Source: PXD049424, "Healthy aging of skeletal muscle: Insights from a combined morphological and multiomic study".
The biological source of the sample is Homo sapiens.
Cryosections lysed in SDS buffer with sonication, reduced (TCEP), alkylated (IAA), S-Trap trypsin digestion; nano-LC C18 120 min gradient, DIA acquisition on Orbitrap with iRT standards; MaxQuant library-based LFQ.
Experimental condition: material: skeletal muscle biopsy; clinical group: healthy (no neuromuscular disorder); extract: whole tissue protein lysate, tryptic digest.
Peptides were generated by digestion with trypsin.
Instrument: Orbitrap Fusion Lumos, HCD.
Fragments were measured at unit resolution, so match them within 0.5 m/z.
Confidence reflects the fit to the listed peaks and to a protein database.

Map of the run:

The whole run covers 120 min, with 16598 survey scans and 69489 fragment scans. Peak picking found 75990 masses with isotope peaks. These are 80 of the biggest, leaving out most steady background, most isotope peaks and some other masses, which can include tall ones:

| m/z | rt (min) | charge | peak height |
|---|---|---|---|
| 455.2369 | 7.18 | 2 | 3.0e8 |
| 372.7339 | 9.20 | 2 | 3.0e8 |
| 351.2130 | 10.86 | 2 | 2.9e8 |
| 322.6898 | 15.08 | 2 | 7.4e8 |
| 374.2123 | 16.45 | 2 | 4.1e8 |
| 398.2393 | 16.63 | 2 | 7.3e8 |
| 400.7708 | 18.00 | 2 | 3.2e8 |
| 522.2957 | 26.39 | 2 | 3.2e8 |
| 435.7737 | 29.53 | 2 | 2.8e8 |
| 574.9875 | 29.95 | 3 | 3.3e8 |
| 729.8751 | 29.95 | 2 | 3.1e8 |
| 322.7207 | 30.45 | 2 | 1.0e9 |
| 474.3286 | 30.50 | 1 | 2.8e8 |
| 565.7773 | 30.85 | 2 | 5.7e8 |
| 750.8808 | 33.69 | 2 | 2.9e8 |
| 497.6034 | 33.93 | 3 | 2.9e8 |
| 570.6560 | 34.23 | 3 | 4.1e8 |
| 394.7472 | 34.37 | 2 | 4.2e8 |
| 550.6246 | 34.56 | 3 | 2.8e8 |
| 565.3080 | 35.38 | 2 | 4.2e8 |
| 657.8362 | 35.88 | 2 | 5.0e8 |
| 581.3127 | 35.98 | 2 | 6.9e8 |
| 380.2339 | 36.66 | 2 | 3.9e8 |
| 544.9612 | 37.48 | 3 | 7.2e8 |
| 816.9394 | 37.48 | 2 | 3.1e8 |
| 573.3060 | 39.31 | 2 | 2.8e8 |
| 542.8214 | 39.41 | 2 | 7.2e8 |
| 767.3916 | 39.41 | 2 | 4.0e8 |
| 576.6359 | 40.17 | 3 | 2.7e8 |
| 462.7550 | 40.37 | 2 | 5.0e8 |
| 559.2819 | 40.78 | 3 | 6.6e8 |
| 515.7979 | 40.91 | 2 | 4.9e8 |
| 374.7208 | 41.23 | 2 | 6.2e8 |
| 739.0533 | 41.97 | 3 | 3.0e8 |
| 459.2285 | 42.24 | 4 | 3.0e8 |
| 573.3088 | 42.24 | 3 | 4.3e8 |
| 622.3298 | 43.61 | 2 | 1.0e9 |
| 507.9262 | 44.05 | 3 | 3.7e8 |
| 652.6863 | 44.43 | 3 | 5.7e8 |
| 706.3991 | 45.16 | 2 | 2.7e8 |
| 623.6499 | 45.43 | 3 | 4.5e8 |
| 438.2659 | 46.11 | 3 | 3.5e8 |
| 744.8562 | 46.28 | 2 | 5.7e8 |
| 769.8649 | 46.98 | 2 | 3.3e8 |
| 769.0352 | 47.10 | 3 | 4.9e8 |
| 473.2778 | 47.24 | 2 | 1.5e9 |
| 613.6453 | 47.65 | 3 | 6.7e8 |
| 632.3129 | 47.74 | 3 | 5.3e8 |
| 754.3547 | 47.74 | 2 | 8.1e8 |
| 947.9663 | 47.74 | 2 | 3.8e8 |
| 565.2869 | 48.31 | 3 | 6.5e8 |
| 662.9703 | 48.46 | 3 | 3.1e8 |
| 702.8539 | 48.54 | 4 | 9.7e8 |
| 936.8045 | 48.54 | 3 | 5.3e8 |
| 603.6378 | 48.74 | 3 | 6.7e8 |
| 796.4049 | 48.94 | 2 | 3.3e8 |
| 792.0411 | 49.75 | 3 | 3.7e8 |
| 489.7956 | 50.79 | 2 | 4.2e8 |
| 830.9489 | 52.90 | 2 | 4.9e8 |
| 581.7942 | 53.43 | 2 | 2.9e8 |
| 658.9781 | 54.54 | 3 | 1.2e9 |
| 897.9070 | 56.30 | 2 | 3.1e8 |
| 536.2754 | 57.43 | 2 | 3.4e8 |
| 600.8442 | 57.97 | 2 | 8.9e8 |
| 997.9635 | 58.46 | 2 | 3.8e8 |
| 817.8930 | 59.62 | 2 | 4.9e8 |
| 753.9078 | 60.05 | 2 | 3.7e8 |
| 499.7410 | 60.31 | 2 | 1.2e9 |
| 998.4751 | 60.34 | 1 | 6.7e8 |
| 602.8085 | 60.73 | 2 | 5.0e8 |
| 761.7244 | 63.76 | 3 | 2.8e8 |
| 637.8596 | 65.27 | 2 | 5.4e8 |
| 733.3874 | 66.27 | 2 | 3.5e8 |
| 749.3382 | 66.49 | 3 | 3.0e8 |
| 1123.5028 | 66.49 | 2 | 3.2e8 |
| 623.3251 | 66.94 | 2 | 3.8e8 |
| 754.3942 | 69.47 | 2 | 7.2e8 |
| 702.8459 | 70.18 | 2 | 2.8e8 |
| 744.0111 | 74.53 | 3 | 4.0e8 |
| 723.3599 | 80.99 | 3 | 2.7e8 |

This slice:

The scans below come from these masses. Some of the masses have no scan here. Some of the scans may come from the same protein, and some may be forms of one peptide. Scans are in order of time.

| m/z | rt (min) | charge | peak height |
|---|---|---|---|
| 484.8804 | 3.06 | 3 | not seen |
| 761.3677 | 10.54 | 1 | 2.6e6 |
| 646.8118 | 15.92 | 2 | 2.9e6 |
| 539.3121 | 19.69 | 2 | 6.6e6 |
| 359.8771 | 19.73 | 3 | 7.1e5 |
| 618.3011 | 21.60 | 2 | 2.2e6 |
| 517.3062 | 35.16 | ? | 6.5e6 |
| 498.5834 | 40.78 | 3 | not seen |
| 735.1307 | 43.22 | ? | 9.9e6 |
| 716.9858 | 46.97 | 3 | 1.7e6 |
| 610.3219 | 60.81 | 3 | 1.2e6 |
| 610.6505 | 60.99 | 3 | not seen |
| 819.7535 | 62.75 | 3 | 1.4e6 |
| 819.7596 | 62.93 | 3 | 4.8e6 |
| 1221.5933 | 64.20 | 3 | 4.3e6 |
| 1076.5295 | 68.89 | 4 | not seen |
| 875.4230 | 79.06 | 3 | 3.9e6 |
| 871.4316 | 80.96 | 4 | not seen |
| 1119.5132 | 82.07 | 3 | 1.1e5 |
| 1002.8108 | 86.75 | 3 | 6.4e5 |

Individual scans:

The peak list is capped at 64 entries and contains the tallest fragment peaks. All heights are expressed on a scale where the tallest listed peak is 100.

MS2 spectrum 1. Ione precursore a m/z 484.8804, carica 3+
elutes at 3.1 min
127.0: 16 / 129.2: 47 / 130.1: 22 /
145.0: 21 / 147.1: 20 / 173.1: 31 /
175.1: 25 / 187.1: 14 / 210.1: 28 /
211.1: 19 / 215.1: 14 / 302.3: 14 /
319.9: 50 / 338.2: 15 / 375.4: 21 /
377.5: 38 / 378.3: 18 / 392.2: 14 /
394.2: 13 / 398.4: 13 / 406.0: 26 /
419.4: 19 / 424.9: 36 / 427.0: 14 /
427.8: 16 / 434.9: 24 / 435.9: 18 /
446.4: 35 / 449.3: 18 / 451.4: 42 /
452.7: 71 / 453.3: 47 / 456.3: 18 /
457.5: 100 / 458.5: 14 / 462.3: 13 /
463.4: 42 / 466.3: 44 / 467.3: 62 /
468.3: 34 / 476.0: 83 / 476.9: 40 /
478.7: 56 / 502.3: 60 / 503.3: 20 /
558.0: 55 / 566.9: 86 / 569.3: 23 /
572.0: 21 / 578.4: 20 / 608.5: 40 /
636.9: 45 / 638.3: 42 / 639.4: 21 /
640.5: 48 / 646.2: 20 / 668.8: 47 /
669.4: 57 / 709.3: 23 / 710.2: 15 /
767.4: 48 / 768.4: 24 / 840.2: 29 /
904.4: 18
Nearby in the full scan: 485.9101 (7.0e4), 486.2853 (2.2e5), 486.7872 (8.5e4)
Candidate: DGM(+15.99)EVHEGDKYR at M+1 (0.99)
Protein: Titin (TTN, Q8WZ42)
Annotation: a2 (145.0); b2 (173.1); y1 (175.1); y7^3+ or b3-H2O (302.3); y5^2+ or b3 (319.9); y2 (338.2); y11^3+ (446.4); y3-NH3 or b4 (449.3); y7^2+ (452.7); y3 (466.3); precursor-H2O^3+ (478.7); y8^2+ (502.3); b10^2+ (558.0); y9^2+ (566.9); y5 (638.3); y10^2+ (640.5); y11^2+ (668.8); y6 (767.4); y6 iso1 (768.4); y7 (904.4)

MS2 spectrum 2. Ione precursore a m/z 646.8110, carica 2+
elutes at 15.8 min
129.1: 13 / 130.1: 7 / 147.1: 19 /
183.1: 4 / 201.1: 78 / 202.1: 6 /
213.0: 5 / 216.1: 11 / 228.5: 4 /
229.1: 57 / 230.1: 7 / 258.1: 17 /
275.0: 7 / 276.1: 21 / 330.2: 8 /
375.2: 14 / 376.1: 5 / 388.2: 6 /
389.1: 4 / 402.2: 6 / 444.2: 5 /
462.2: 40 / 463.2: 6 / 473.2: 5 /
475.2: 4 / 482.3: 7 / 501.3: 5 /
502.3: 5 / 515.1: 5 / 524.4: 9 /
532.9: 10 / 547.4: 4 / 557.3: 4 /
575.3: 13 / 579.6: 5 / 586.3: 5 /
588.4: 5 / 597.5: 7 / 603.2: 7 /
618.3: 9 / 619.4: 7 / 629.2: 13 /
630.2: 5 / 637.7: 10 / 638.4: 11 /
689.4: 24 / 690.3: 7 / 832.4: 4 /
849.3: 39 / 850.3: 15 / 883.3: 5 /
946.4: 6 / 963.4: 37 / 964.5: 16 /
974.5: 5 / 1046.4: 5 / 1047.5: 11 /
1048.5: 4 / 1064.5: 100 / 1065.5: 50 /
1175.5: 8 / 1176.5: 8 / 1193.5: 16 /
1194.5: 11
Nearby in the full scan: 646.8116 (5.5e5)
Candidate: VETNC(+57.02)NLSVEK (0.99)
Protein: Titin (TTN, Q8WZ42)
Annotation: y1-H2O (129.1); y1 (147.1); a2 (201.1); b2 (229.1); y2-H2O (258.1); y2 (276.1); b3 (330.2); y3 (375.2); y3 iso1 (376.1); y4 (462.2); y4 iso1 (463.2); y8^2+ (482.3); y9^2+ (532.9); y5-H2O (557.3); y5 (575.3); b5-H2O (586.3); precursor-H2O^2+ (637.7); y6 (689.4); y7-NH3 (832.4); y7 (849.3); y7 iso1 (850.3); y8-NH3 (946.4); y8 (963.4); y8 iso1 (964.5); y9-H2O (1046.4); y9-NH3 (1047.5); y9-NH3 iso1 (1048.5); y9 (1064.5); y9 iso1 (1065.5); y10-H2O (1175.5); y10-NH3 (1176.5); y10 (1193.5); y10 iso1 (1194.5)

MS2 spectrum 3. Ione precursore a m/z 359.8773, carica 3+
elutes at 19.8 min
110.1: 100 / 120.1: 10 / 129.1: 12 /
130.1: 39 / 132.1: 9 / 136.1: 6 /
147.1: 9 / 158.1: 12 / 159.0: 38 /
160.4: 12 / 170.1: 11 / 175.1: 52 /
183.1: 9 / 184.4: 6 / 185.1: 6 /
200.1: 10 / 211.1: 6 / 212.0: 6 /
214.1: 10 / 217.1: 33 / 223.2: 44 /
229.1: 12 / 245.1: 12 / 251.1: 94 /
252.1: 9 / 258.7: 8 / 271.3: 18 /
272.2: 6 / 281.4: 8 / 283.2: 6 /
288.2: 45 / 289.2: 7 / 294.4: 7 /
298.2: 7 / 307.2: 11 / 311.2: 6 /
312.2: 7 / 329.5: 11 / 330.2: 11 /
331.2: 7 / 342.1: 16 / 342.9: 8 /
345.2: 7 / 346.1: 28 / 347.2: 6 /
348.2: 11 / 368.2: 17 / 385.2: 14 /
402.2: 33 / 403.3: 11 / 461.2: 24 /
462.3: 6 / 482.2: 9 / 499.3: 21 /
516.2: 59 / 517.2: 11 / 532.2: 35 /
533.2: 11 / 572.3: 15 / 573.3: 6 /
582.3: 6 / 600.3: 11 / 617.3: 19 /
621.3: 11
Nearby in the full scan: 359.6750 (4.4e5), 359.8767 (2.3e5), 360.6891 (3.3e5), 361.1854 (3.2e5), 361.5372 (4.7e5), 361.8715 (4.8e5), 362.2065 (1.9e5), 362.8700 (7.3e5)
Candidate: HLPLTNNIR (0.99)
Protein: Titin (TTN, Q8WZ42)
Annotation: imm(H) (110.1); y1-NH3 (158.1); y1 (175.1); a2 (223.2); b2 (251.1); y4^2+ (258.7); y2 (288.2); b3 (348.2); y3-NH3 (385.2); y3 (402.2); y3 iso1 (403.3); b4 (461.2); b4 iso1 (462.3); y4 (516.2); y4 iso1 (517.2); y5-NH3 (600.3); y5 (617.3)

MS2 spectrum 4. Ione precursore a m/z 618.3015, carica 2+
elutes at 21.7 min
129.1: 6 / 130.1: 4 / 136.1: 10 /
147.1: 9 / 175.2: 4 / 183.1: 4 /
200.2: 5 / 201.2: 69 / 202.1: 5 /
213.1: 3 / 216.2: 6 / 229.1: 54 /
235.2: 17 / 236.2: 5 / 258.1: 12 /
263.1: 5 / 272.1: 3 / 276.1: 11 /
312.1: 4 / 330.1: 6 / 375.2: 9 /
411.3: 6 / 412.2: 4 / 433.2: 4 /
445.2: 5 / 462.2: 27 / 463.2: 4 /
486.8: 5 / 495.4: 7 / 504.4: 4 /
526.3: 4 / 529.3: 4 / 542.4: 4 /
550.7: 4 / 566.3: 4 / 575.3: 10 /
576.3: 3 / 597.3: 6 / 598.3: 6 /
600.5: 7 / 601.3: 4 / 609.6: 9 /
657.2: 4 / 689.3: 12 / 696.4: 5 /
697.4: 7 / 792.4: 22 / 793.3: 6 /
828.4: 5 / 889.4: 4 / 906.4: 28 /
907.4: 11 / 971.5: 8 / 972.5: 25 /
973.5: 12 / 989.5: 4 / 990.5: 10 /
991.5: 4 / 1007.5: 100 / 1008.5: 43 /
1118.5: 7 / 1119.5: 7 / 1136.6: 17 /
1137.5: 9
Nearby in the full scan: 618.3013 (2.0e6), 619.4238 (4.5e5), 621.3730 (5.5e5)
Against scan 2, the neutral mass is about 57.02 Da lighter. The peaks in common include that scan's b2, b3, y1, y2, y3, y4, y5 and y6. Moved by the same mass, divided by the ion's charge: scan 2's y7 to 792.4, y8 to 906.4, y9 to 1007.5, y9^2+ to 504.4, y10 to 1136.6.
Candidate: VETNCNLSVEK (0.99)
Protein: Titin (TTN, Q8WZ42)
Annotation: y1-H2O (129.1); y1 (147.1); a2 (201.2); b2 (229.1); y2-H2O (258.1); y2 (276.1); b3-H2O (312.1); b3 (330.1); y3 (375.2); y4 (462.2); y4 iso1 (463.2); y9^2+ (504.4); b5-H2O (529.3); y5 (575.3); y5 iso1 (576.3); precursor-H2O^2+ (609.6); y6 (689.3); y7 (792.4); y7 iso1 (793.3); y8-NH3 (889.4); y8 (906.4); y8 iso1 (907.4); y9-H2O (989.5); y9-NH3 (990.5); y9-NH3 iso1 (991.5); y9 (1007.5); y9 iso1 (1008.5); y10-H2O (1118.5); y10 (1136.6); y10 iso1 (1137.5)

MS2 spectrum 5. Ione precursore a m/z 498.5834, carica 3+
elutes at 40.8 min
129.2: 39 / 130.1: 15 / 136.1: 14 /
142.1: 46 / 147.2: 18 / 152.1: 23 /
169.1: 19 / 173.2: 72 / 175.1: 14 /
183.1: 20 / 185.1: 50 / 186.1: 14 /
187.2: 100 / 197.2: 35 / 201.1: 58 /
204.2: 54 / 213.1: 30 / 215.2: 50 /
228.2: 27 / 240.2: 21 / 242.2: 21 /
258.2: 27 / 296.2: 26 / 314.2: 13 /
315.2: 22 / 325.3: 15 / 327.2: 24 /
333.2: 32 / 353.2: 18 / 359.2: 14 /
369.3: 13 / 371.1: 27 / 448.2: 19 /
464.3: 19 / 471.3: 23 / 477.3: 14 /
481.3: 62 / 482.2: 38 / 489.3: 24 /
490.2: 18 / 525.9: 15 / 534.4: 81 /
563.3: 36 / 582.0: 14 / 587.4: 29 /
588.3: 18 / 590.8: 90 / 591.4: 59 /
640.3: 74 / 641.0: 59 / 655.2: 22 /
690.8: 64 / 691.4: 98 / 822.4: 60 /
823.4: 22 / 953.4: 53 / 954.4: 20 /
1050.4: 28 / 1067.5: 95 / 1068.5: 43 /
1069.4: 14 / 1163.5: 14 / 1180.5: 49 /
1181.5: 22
Candidate: LTVLNMMKDDEGK (0.99)
Protein: Titin (TTN, Q8WZ42)
Annotation: y1-H2O (129.2); y1 (147.2); a2 (187.2); b2-H2O (197.2); y2 (204.2); b2 (215.2); b3-H2O (296.2); b3 (314.2); y3-H2O (315.2); y3 (333.2); y4 (448.2); y8^2+ (477.3); y9^2+ (534.4); y5 (563.3); y10^2+ (590.8); y11^2+ (640.3); y12^2+ (690.8); y7 (822.4); y7 iso1 (823.4); y8 (953.4); y8 iso1 (954.4); y9-NH3 (1050.4); y9 (1067.5); y9 iso1 (1068.5); y10-NH3 (1163.5); y10 (1180.5); y10 iso1 (1181.5)

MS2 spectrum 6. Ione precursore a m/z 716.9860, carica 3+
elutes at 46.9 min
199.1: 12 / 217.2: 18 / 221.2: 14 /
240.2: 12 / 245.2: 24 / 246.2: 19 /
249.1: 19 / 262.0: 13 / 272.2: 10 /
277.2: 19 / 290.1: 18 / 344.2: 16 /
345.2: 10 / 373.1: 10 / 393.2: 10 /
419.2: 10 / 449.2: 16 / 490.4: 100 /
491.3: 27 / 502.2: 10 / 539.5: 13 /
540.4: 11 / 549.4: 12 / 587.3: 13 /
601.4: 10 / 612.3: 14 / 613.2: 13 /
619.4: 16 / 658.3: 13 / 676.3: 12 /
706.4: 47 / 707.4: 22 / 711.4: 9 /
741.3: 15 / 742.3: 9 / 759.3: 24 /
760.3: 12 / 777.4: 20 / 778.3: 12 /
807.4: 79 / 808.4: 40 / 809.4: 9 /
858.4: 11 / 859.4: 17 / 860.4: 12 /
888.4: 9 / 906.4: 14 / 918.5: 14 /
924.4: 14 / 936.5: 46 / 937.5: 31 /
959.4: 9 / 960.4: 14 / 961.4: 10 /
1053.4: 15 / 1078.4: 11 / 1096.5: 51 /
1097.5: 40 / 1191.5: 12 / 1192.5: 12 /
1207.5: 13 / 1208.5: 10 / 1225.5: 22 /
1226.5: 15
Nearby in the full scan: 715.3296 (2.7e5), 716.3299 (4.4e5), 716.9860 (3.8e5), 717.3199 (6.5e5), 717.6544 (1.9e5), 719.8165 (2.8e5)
Candidate: EKDTMATFEC(+57.02)ETSEPFVK (0.99)
Protein: Titin (TTN, Q8WZ42)
Annotation: y2 (246.2); b3 (373.1); y3 (393.2); y4 (490.4); y4 iso1 (491.3); y5-H2O (601.4); y5 (619.4); b6 (676.3); y6 (706.4); y6 iso1 (707.4); b7-H2O (759.3); b7 (777.4); b7 iso1 (778.3); y7 (807.4); y7 iso1 (808.4); b8-H2O (906.4); y8-H2O (918.5); b8 (924.4); y8 (936.5); y8 iso1 (937.5); b9 (1053.4); y9 (1096.5); y9 iso1 (1097.5); y10-H2O (1207.5); y10-H2O iso1 (1208.5); y10 (1225.5); y10 iso1 (1226.5)

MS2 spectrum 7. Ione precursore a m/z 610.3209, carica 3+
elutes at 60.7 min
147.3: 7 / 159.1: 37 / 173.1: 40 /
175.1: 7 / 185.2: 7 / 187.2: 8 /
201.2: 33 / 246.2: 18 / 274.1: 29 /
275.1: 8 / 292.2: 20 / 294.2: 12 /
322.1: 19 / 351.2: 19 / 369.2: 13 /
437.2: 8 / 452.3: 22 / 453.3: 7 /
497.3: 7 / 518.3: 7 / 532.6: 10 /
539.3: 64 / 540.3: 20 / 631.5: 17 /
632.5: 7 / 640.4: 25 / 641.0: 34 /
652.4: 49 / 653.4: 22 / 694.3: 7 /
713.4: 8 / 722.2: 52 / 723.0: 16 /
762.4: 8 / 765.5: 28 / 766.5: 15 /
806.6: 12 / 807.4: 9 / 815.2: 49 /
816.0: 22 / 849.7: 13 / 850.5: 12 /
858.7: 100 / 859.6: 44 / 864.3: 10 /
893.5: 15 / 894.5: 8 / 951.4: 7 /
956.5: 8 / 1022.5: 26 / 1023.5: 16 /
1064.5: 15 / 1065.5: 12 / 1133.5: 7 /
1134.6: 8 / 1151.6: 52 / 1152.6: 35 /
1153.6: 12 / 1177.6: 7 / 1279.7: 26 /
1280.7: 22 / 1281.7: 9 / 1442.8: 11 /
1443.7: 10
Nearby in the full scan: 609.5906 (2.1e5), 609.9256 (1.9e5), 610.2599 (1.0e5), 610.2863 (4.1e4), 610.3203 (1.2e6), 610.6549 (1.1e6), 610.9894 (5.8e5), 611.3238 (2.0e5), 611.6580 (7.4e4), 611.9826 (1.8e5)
Candidate: ISWYKEEQLLSTGFK (0.99)
Protein: Titin (TTN, Q8WZ42)
Annotation: y1 (147.3); imm(W) (159.1); a2 (173.1); b2 (201.2); y2 (294.2); y3 (351.2); b3-H2O (369.2); y4 (452.3); y4 iso1 (453.3); b8^2+ (532.6); y5 (539.3); y5 iso1 (540.3); y11-H2O^2+ (631.5); y11^2+ (640.4); y6 (652.4); y6 iso1 (653.4); y12^2+ (722.2); y7 (765.5); y7 iso1 (766.5); y13^2+ (815.2); y14^2+ (858.7); y8 (893.5); y8 iso1 (894.5); y9 (1022.5); y9 iso1 (1023.5); b8 (1064.5); b8 iso1 (1065.5); y10-H2O (1133.5); y10-NH3 (1134.6); y10 (1151.6); y10 iso1 (1152.6); b9 (1177.6); y11 (1279.7); y11 iso1 (1280.7); y12 (1442.8); y12 iso1 (1443.7)

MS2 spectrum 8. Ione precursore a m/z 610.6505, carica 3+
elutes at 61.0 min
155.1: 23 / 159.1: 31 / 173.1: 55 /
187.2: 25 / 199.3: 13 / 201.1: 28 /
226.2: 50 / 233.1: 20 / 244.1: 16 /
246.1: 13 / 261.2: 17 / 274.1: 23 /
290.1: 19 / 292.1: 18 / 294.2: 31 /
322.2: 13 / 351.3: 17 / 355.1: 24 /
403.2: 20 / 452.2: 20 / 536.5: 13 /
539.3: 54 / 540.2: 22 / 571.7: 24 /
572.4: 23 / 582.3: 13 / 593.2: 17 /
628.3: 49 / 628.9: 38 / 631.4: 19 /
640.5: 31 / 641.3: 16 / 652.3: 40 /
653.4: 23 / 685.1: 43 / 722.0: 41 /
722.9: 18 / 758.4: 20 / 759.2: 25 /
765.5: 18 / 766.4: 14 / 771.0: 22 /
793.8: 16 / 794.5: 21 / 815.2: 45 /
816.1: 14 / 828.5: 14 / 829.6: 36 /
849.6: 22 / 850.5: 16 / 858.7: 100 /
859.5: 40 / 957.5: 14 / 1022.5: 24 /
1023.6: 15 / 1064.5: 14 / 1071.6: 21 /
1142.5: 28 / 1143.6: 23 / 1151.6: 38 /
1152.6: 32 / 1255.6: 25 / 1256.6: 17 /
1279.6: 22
Candidate: ISWYKEEQLLSTGFK at M+1 (0.80); alternatively ISWYKEEQ(+0.98)LLSTGFK (0.10); alternatively another sequence or form (0.10)
The extra dalton could be deamidation or an isotope peak.
Protein: Titin (TTN, Q8WZ42)
Annotation (first sequence): imm(W) (159.1); a2 (173.1); b2 (201.1); y2 (294.2); y3 (351.3); y4 (452.2); y5 (539.3); y5 iso1 (540.2); y11-H2O^2+ (631.4); y11^2+ (640.5); y6 (652.3); y12^2+ (722.0); y7 (765.5); y13^2+ (815.2); y14^2+ (858.7); y9 (1022.5); y9 iso1 (1023.6); b8 (1064.5); y10 (1151.6); y10 iso1 (1152.6); y11 (1279.6)

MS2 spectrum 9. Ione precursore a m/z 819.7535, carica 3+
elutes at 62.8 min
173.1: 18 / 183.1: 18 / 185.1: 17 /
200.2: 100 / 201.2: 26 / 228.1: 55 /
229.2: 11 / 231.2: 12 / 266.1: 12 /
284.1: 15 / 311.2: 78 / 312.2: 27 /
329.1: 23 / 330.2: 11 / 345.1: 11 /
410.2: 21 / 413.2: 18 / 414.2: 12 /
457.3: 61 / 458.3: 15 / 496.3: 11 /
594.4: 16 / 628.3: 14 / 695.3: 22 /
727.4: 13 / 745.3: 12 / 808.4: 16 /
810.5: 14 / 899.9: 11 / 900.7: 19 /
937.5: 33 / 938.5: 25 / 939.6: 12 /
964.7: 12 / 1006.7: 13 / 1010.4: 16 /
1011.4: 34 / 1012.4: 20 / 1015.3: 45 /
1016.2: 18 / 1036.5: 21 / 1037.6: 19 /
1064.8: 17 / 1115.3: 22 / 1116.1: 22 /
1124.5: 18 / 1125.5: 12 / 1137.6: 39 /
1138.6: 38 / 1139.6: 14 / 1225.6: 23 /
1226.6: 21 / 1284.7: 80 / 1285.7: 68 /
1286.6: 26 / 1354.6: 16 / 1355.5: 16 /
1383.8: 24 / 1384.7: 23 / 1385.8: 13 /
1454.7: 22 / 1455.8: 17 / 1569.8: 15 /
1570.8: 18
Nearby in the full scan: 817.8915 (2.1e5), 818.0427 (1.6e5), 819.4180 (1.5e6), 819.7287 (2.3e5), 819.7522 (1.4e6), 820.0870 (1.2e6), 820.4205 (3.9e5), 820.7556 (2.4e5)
Candidate: NLTVTETQ(+0.98)DAVFTVELTHPNVK (0.55); alternatively NLTVTETQDAVFTVELTHPNVK at M+1 (0.10); alternatively another sequence or form (0.35)
Protein: Titin (TTN, Q8WZ42), if the peptide is right
Annotation (first sequence): a2 (200.2); b2 (228.1); b3-H2O (311.2); b3 (329.1); b4-H2O (410.2); y4 (457.3); y4 iso1 (458.3); y5 (594.4); y6 (695.3); y7 (808.4); y16^2+ (900.7); y8 (937.5); y8 iso1 (938.5); y18^2+ (1015.3); y9 (1036.5); y10 (1137.6); y11 (1284.7); y11 iso1 (1285.7); y12 (1383.8); y12 iso1 (1384.7); y13 (1454.7); y13 iso1 (1455.8); y14 (1569.8); y14 iso1 (1570.8)

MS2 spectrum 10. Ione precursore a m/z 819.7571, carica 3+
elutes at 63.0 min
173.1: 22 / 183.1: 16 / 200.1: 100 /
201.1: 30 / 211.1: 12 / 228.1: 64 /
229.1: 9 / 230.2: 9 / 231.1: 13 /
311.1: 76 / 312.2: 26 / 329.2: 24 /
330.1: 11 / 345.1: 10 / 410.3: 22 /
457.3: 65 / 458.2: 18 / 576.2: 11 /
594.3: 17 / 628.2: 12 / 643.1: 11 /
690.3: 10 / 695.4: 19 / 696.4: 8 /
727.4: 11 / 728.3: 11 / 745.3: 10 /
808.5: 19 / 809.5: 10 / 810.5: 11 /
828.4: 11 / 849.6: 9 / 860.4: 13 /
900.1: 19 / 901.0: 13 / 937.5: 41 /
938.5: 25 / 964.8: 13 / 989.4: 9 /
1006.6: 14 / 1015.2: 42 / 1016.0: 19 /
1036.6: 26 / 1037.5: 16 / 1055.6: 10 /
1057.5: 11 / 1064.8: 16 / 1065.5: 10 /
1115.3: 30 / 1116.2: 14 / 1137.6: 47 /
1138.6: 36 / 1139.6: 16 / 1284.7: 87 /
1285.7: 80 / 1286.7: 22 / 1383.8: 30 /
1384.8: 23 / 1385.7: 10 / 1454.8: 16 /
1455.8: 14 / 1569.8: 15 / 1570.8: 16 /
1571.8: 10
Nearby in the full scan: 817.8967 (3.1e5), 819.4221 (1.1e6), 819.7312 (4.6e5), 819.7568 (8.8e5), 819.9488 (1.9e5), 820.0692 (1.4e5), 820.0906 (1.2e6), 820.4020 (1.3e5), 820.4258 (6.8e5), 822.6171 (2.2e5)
Candidate: NLTVTETQDAVFTVELTHPNVK at M+1 (0.60); alternatively NLTVTETQ(+0.98)DAVFTVELTHPNVK (0.20); alternatively another sequence or form (0.20)
The extra dalton could be deamidation or an isotope peak.
Protein: Titin (TTN, Q8WZ42), if the peptide is right
Annotation (first sequence): a2 (200.1); b2-NH3 (211.1); b2 (228.1); b3-H2O (311.1); b3 (329.2); b4-H2O (410.3); y4 (457.3); y4 iso1 (458.2); y5-H2O (576.2); y5 (594.3); y11^2+ (643.1); y6 (695.4); y6 iso1 (696.4); y7 (808.5); y7 iso1 (809.5); y15^2+ (849.6); y16^2+ (900.1); y8 (937.5); y8 iso1 (938.5); y17^2+ (964.8); y18^2+ (1015.2); y9 (1036.6); y9 iso1 (1037.5); y19-H2O^2+ or b10-H2O (1055.6); y19^2+ (1064.8); y20^2+ (1115.3); y10 (1137.6); y10 iso1 (1138.6); y11 (1284.7); y11 iso1 (1285.7); y12 (1383.8); y12 iso1 (1384.8); y13 (1454.8); y13 iso1 (1455.8); y14 (1569.8); y14 iso1 (1570.8)

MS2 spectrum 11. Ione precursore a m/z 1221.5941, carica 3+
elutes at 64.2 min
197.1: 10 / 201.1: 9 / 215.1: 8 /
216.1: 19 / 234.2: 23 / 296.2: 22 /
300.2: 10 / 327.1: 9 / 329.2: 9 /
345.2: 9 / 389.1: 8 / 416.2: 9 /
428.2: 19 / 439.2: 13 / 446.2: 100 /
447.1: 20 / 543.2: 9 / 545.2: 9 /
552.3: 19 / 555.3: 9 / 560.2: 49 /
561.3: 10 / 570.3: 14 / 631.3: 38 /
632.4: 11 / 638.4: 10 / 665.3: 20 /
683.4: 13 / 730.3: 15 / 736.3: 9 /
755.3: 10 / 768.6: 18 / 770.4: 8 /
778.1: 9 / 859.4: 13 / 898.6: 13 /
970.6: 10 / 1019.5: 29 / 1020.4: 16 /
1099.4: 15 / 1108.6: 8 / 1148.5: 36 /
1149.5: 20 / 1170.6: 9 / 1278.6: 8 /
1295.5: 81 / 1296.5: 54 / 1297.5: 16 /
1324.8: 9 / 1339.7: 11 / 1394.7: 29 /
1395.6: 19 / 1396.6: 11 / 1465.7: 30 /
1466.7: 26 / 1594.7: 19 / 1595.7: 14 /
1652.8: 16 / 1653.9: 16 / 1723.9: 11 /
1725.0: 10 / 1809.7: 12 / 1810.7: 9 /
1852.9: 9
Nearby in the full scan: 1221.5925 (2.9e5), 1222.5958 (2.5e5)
Candidate: LTVAGGAISKPLTDQ(+0.98)TVAESQEAVFEC(+57.02)EVANPDSK (0.45); alternatively LTVAGGAISKPLTDQTVAESQ(+0.98)EAVFEC(+57.02)EVANPDSK (0.30); alternatively LTVAGGAISKPLTDQTVAESQEAVFEC(+57.02)EVANPDSK at M+1 (0.10)
Protein: Titin (TTN, Q8WZ42)
Annotation (first sequence): b2-H2O (197.1); b2 (215.1); y2-H2O (216.1); y2 (234.2); b3-H2O (296.2); y4-H2O (428.2); y4 (446.2); y4 iso1 (447.1); y5-NH3 (543.2); b7-H2O (552.3); y5 (560.2); y5 iso1 (561.3); b7 (570.3); y6 (631.3); y6 iso1 (632.4); b8-H2O (665.3); b8 (683.4); y7 (730.3); b9 (770.4); b16^2+ (778.1); y8 (859.4); b10 (898.6); y9 (1019.5); y9 iso1 (1020.4); b12 (1108.6); y10 (1148.5); y10 iso1 (1149.5); y11 (1295.5); y11 iso1 (1296.5); b14 (1324.8); y12 (1394.7); y12 iso1 (1395.6); y13 (1465.7); y13 iso1 (1466.7); y14 (1594.7); y14 iso1 (1595.7); y16 (1809.7); y16 iso1 (1810.7)

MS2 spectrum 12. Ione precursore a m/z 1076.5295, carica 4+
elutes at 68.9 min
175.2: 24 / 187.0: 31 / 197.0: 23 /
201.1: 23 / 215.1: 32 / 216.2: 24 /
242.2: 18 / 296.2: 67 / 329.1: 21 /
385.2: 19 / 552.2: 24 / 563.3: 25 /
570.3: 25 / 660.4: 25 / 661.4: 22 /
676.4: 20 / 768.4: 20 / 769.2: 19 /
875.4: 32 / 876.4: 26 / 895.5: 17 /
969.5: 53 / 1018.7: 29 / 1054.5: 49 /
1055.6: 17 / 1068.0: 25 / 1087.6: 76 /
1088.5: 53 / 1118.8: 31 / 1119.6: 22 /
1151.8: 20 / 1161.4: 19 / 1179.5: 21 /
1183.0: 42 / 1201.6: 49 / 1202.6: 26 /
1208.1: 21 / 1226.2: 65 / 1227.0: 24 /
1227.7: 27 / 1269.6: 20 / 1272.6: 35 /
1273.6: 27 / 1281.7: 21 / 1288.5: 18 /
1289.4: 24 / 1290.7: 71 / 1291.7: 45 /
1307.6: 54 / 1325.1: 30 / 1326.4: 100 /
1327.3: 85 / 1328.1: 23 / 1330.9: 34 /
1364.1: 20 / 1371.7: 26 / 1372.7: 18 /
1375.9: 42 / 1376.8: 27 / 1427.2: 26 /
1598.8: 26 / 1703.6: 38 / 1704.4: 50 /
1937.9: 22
Candidate: LTVAGGAISKPLTDQTVAESQEAVFEC(+57.02)EVANPDSKGEWLR (0.90)
Protein: Titin (TTN, Q8WZ42)
Annotation: y1 (175.2); a2 (187.0); b2-H2O (197.0); b2 (215.1); b3-H2O (296.2); b4 (385.2); b7-H2O (552.2); b7 (570.3); y5 (660.4); y7 (875.4); y15^2+ (895.5); y17^2+ (1018.7); y9 (1087.6); y9 iso1 (1088.5); y19^2+ (1118.8); y20^2+ (1183.0); y10 (1201.6); y10 iso1 (1202.6); y21^2+ (1226.2); y11 (1272.6); y11 iso1 (1273.6); y22-H2O^2+ (1281.7); y22^2+ (1290.7); y23^2+ (1326.4); y37^3+ (1330.9); y12 (1371.7); y12 iso1 (1372.7); y24^2+ (1375.9); y30^2+ (1703.6)

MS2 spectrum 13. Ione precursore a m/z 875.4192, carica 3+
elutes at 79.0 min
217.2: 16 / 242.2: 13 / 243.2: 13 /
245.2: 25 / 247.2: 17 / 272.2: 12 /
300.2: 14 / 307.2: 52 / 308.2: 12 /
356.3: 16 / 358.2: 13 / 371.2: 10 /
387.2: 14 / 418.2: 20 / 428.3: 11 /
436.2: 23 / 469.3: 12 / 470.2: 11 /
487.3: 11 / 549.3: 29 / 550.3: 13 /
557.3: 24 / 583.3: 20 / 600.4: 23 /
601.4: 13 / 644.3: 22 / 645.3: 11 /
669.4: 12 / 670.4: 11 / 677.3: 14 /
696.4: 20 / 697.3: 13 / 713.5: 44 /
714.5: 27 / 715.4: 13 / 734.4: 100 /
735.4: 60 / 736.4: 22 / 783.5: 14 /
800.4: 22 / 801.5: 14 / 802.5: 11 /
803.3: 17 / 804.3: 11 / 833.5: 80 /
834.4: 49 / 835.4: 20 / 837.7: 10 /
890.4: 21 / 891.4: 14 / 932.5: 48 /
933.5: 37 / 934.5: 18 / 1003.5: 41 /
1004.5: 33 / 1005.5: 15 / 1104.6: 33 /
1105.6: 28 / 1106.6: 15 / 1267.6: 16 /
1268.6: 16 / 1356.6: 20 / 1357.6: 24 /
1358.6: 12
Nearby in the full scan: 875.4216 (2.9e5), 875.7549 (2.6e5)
Candidate: LMLQ(+0.98)NISPSDAGEYTAVVGQLEC(+57.02)K (0.85); alternatively LMLQN(+0.98)ISPSDAGEYTAVVGQLEC(+57.02)K (0.05)
Localization is not certain.
Protein: Titin (TTN, Q8WZ42)
Annotation (first sequence): a2 (217.2); b2 (245.2); y2 (307.2); b3 (358.2); y3-H2O (418.2); y3 (436.2); b4-H2O (469.3); b4 (487.3); y4 (549.3); y4 iso1 (550.3); b5-H2O (583.3); y5 (677.3); b6-H2O (696.4); y6 (734.4); y6 iso1 (735.4); b7-H2O (783.5); y7 (833.5); y7 iso1 (834.4); y8 (932.5); y8 iso1 (933.5); y9 (1003.5); y9 iso1 (1004.5); y10 (1104.6); y10 iso1 (1105.6); y11 (1267.6); b13 (1357.6); b13 iso1 (1358.6)

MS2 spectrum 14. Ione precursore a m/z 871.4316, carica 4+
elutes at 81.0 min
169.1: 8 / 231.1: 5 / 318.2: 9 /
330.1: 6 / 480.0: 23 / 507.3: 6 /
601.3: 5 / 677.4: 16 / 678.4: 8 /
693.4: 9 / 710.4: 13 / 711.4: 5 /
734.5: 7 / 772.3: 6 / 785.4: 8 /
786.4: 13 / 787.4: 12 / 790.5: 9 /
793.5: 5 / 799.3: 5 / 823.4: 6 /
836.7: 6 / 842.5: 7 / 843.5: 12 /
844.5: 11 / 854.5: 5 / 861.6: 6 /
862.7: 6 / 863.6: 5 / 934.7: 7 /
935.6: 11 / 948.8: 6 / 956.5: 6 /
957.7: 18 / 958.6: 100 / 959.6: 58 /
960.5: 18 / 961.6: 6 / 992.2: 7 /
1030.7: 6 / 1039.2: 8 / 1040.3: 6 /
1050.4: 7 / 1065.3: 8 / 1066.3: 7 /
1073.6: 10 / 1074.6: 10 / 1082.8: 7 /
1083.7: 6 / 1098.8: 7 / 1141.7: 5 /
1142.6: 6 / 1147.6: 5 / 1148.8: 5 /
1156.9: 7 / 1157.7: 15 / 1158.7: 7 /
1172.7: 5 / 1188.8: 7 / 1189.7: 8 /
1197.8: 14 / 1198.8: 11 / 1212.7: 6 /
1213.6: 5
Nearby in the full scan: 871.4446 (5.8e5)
Candidate: QSHMLLIEDMTKEDAGNYSFTIPALGLSTSGR (0.90)
Protein: Titin (TTN, Q8WZ42)
Annotation: y10^2+ (480.0); y5 (507.3); y7 (677.4); y7 iso1 (678.4); b6-NH3 (693.4); b6 (710.4); b6 iso1 (711.4); y15^2+ (785.4); y8 (790.5); b7 (823.4); y9-H2O (843.5); y9 (861.6); b17^2+ (957.7); y10 (958.6); y10 iso1 (959.6); b18^2+ (1039.2); b19-H2O^2+ (1073.6); y12 (1172.7); b21-H2O^2+ (1197.8)

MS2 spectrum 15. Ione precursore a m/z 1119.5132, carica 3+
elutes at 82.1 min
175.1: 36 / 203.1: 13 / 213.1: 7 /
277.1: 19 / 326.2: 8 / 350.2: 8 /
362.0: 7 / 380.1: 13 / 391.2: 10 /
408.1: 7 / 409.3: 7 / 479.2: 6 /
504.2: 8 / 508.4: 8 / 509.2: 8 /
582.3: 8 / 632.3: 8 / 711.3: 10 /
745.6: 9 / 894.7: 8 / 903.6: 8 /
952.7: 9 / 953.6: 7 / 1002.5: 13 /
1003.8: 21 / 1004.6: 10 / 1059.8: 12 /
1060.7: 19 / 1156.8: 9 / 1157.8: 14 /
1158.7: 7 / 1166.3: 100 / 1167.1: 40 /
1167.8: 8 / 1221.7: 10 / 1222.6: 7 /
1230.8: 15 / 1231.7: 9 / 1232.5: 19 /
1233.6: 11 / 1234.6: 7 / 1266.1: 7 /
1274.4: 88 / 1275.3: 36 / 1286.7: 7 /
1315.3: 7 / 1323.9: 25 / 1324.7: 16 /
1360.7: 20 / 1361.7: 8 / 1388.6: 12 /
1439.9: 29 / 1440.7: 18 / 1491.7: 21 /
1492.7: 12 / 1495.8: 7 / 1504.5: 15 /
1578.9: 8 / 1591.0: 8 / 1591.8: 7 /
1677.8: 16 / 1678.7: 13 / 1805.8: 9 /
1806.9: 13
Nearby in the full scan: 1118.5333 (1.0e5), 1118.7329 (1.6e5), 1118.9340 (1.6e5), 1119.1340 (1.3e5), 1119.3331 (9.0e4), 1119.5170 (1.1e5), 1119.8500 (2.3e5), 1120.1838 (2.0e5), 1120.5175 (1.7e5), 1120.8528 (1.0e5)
Candidate: AMFECEVSEPDITVQWMKDDQELQITDR (0.99)
Protein: Titin (TTN, Q8WZ42)
Annotation: y1 (175.1); b2 (203.1); b3 (350.2); y3 (391.2); b4 (479.2); y4 (504.2); b5 (582.3); y5 (632.3); b6 (711.3); y14^2+ (903.6); y15^2+ (952.7); y8 (1002.5); y16^2+ (1003.8); y19^2+ (1166.3); y20-H2O^2+ (1221.7); y20^2+ (1230.8); y10 (1232.5); y10 iso1 (1233.6); y21^2+ (1274.4); y22^2+ (1323.9); y11 (1360.7); y11 iso1 (1361.7); y23^2+ (1388.6); y24^2+ (1439.9); y12 (1491.7); y12 iso1 (1492.7); y25^2+ (1504.5); y13 (1677.8); y13 iso1 (1678.7); y14 (1805.8)

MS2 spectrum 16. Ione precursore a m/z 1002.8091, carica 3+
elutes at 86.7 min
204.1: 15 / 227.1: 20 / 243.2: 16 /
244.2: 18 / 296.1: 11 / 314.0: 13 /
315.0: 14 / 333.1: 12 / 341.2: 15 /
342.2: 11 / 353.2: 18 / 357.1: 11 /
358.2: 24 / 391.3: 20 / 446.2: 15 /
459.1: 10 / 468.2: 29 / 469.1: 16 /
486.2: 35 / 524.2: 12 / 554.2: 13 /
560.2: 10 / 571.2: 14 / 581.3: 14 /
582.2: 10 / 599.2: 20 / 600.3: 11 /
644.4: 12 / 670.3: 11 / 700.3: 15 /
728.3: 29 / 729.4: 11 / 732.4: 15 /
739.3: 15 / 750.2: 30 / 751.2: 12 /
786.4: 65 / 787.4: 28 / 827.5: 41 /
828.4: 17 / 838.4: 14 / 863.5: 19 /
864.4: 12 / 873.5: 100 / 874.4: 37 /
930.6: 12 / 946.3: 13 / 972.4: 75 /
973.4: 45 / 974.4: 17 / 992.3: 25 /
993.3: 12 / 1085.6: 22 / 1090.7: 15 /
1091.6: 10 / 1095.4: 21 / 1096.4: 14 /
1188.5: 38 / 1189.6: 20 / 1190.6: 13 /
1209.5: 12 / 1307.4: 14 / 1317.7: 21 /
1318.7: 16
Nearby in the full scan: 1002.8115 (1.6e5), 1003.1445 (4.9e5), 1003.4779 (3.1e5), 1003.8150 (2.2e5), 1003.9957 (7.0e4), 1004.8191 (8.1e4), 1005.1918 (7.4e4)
Candidate: ELQDIEVPESYSGELECIVSPENIEGK (0.99)
Protein: Titin (TTN, Q8WZ42)
Annotation: y2 (204.1); b2 (243.2); y3 (333.1); b3-H2O (353.2); y4 (446.2); b4-H2O (468.2); b4 (486.2); y5 (560.2); b5-H2O (581.3); b5 (599.2); b5 iso1 (600.3); a6 (700.3); b6 (728.3); b6 iso1 (729.4); y7 (786.4); y7 iso1 (787.4); b7 (827.5); b7 iso1 (828.4); y8 (873.5); y8 iso1 (874.4); y9 (972.4); y9 iso1 (973.4); y10 (1085.6); y20^2+ (1090.7); y11 (1188.5); y11 iso1 (1189.6); y12 (1317.7)

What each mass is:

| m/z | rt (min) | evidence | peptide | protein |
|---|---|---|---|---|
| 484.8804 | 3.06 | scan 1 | DGM(+15.99)EVHEGDKYR at M+1 | TTN |
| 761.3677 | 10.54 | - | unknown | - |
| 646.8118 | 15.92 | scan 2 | VETNC(+57.02)NLSVEK | TTN |
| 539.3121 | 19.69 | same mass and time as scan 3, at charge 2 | HLPLTNNIR | TTN |
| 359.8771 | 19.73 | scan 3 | HLPLTNNIR | TTN |
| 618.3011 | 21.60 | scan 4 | VETNCNLSVEK | TTN |
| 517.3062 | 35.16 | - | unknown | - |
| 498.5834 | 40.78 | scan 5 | LTVLNMMKDDEGK | TTN |
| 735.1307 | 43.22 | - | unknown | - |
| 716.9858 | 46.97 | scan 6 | EKDTMATFEC(+57.02)ETSEPFVK | TTN |
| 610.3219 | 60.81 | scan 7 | ISWYKEEQLLSTGFK | TTN |
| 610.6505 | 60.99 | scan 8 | ISWYKEEQLLSTGFK at M+1 (uncertain) | TTN |
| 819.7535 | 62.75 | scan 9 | NLTVTETQ(+0.98)DAVFTVELTHPNVK (uncertain) | TTN, if the peptide is right |
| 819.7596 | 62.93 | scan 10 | NLTVTETQDAVFTVELTHPNVK at M+1 (uncertain) | TTN, if the peptide is right |
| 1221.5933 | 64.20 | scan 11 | LTVAGGAISKPLTDQ(+0.98)TVAESQEAVFEC(+57.02)EVANPDSK (modification uncertain) | TTN |
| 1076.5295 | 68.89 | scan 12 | LTVAGGAISKPLTDQTVAESQEAVFEC(+57.02)EVANPDSKGEWLR | TTN |
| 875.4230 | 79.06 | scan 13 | LMLQ(+0.98)NISPSDAGEYTAVVGQLEC(+57.02)K (site uncertain) | TTN |
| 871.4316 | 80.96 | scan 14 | QSHMLLIEDMTKEDAGNYSFTIPALGLSTSGR | TTN |
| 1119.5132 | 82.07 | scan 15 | AMFECEVSEPDITVQWMKDDQELQITDR | TTN |
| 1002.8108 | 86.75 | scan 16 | ELQDIEVPESYSGELECIVSPENIEGK | TTN |

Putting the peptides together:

- Scans 1, 2, 3, 4, 5, 6, 7, 8, 11, 12, 13, 14, 15 and 16: 12 peptides of Titin (TTN, Q8WZ42). These scans cover residues 2187-2204, 2210-2221, 2272-2298, 2408-2439, 2522-2532, 2589-2601, 2615-2654, 2658-2666, 2851-2874, 3075-3102 and 3270-3284 of its 34350 residues. Scans 9 and 10 may belong here too.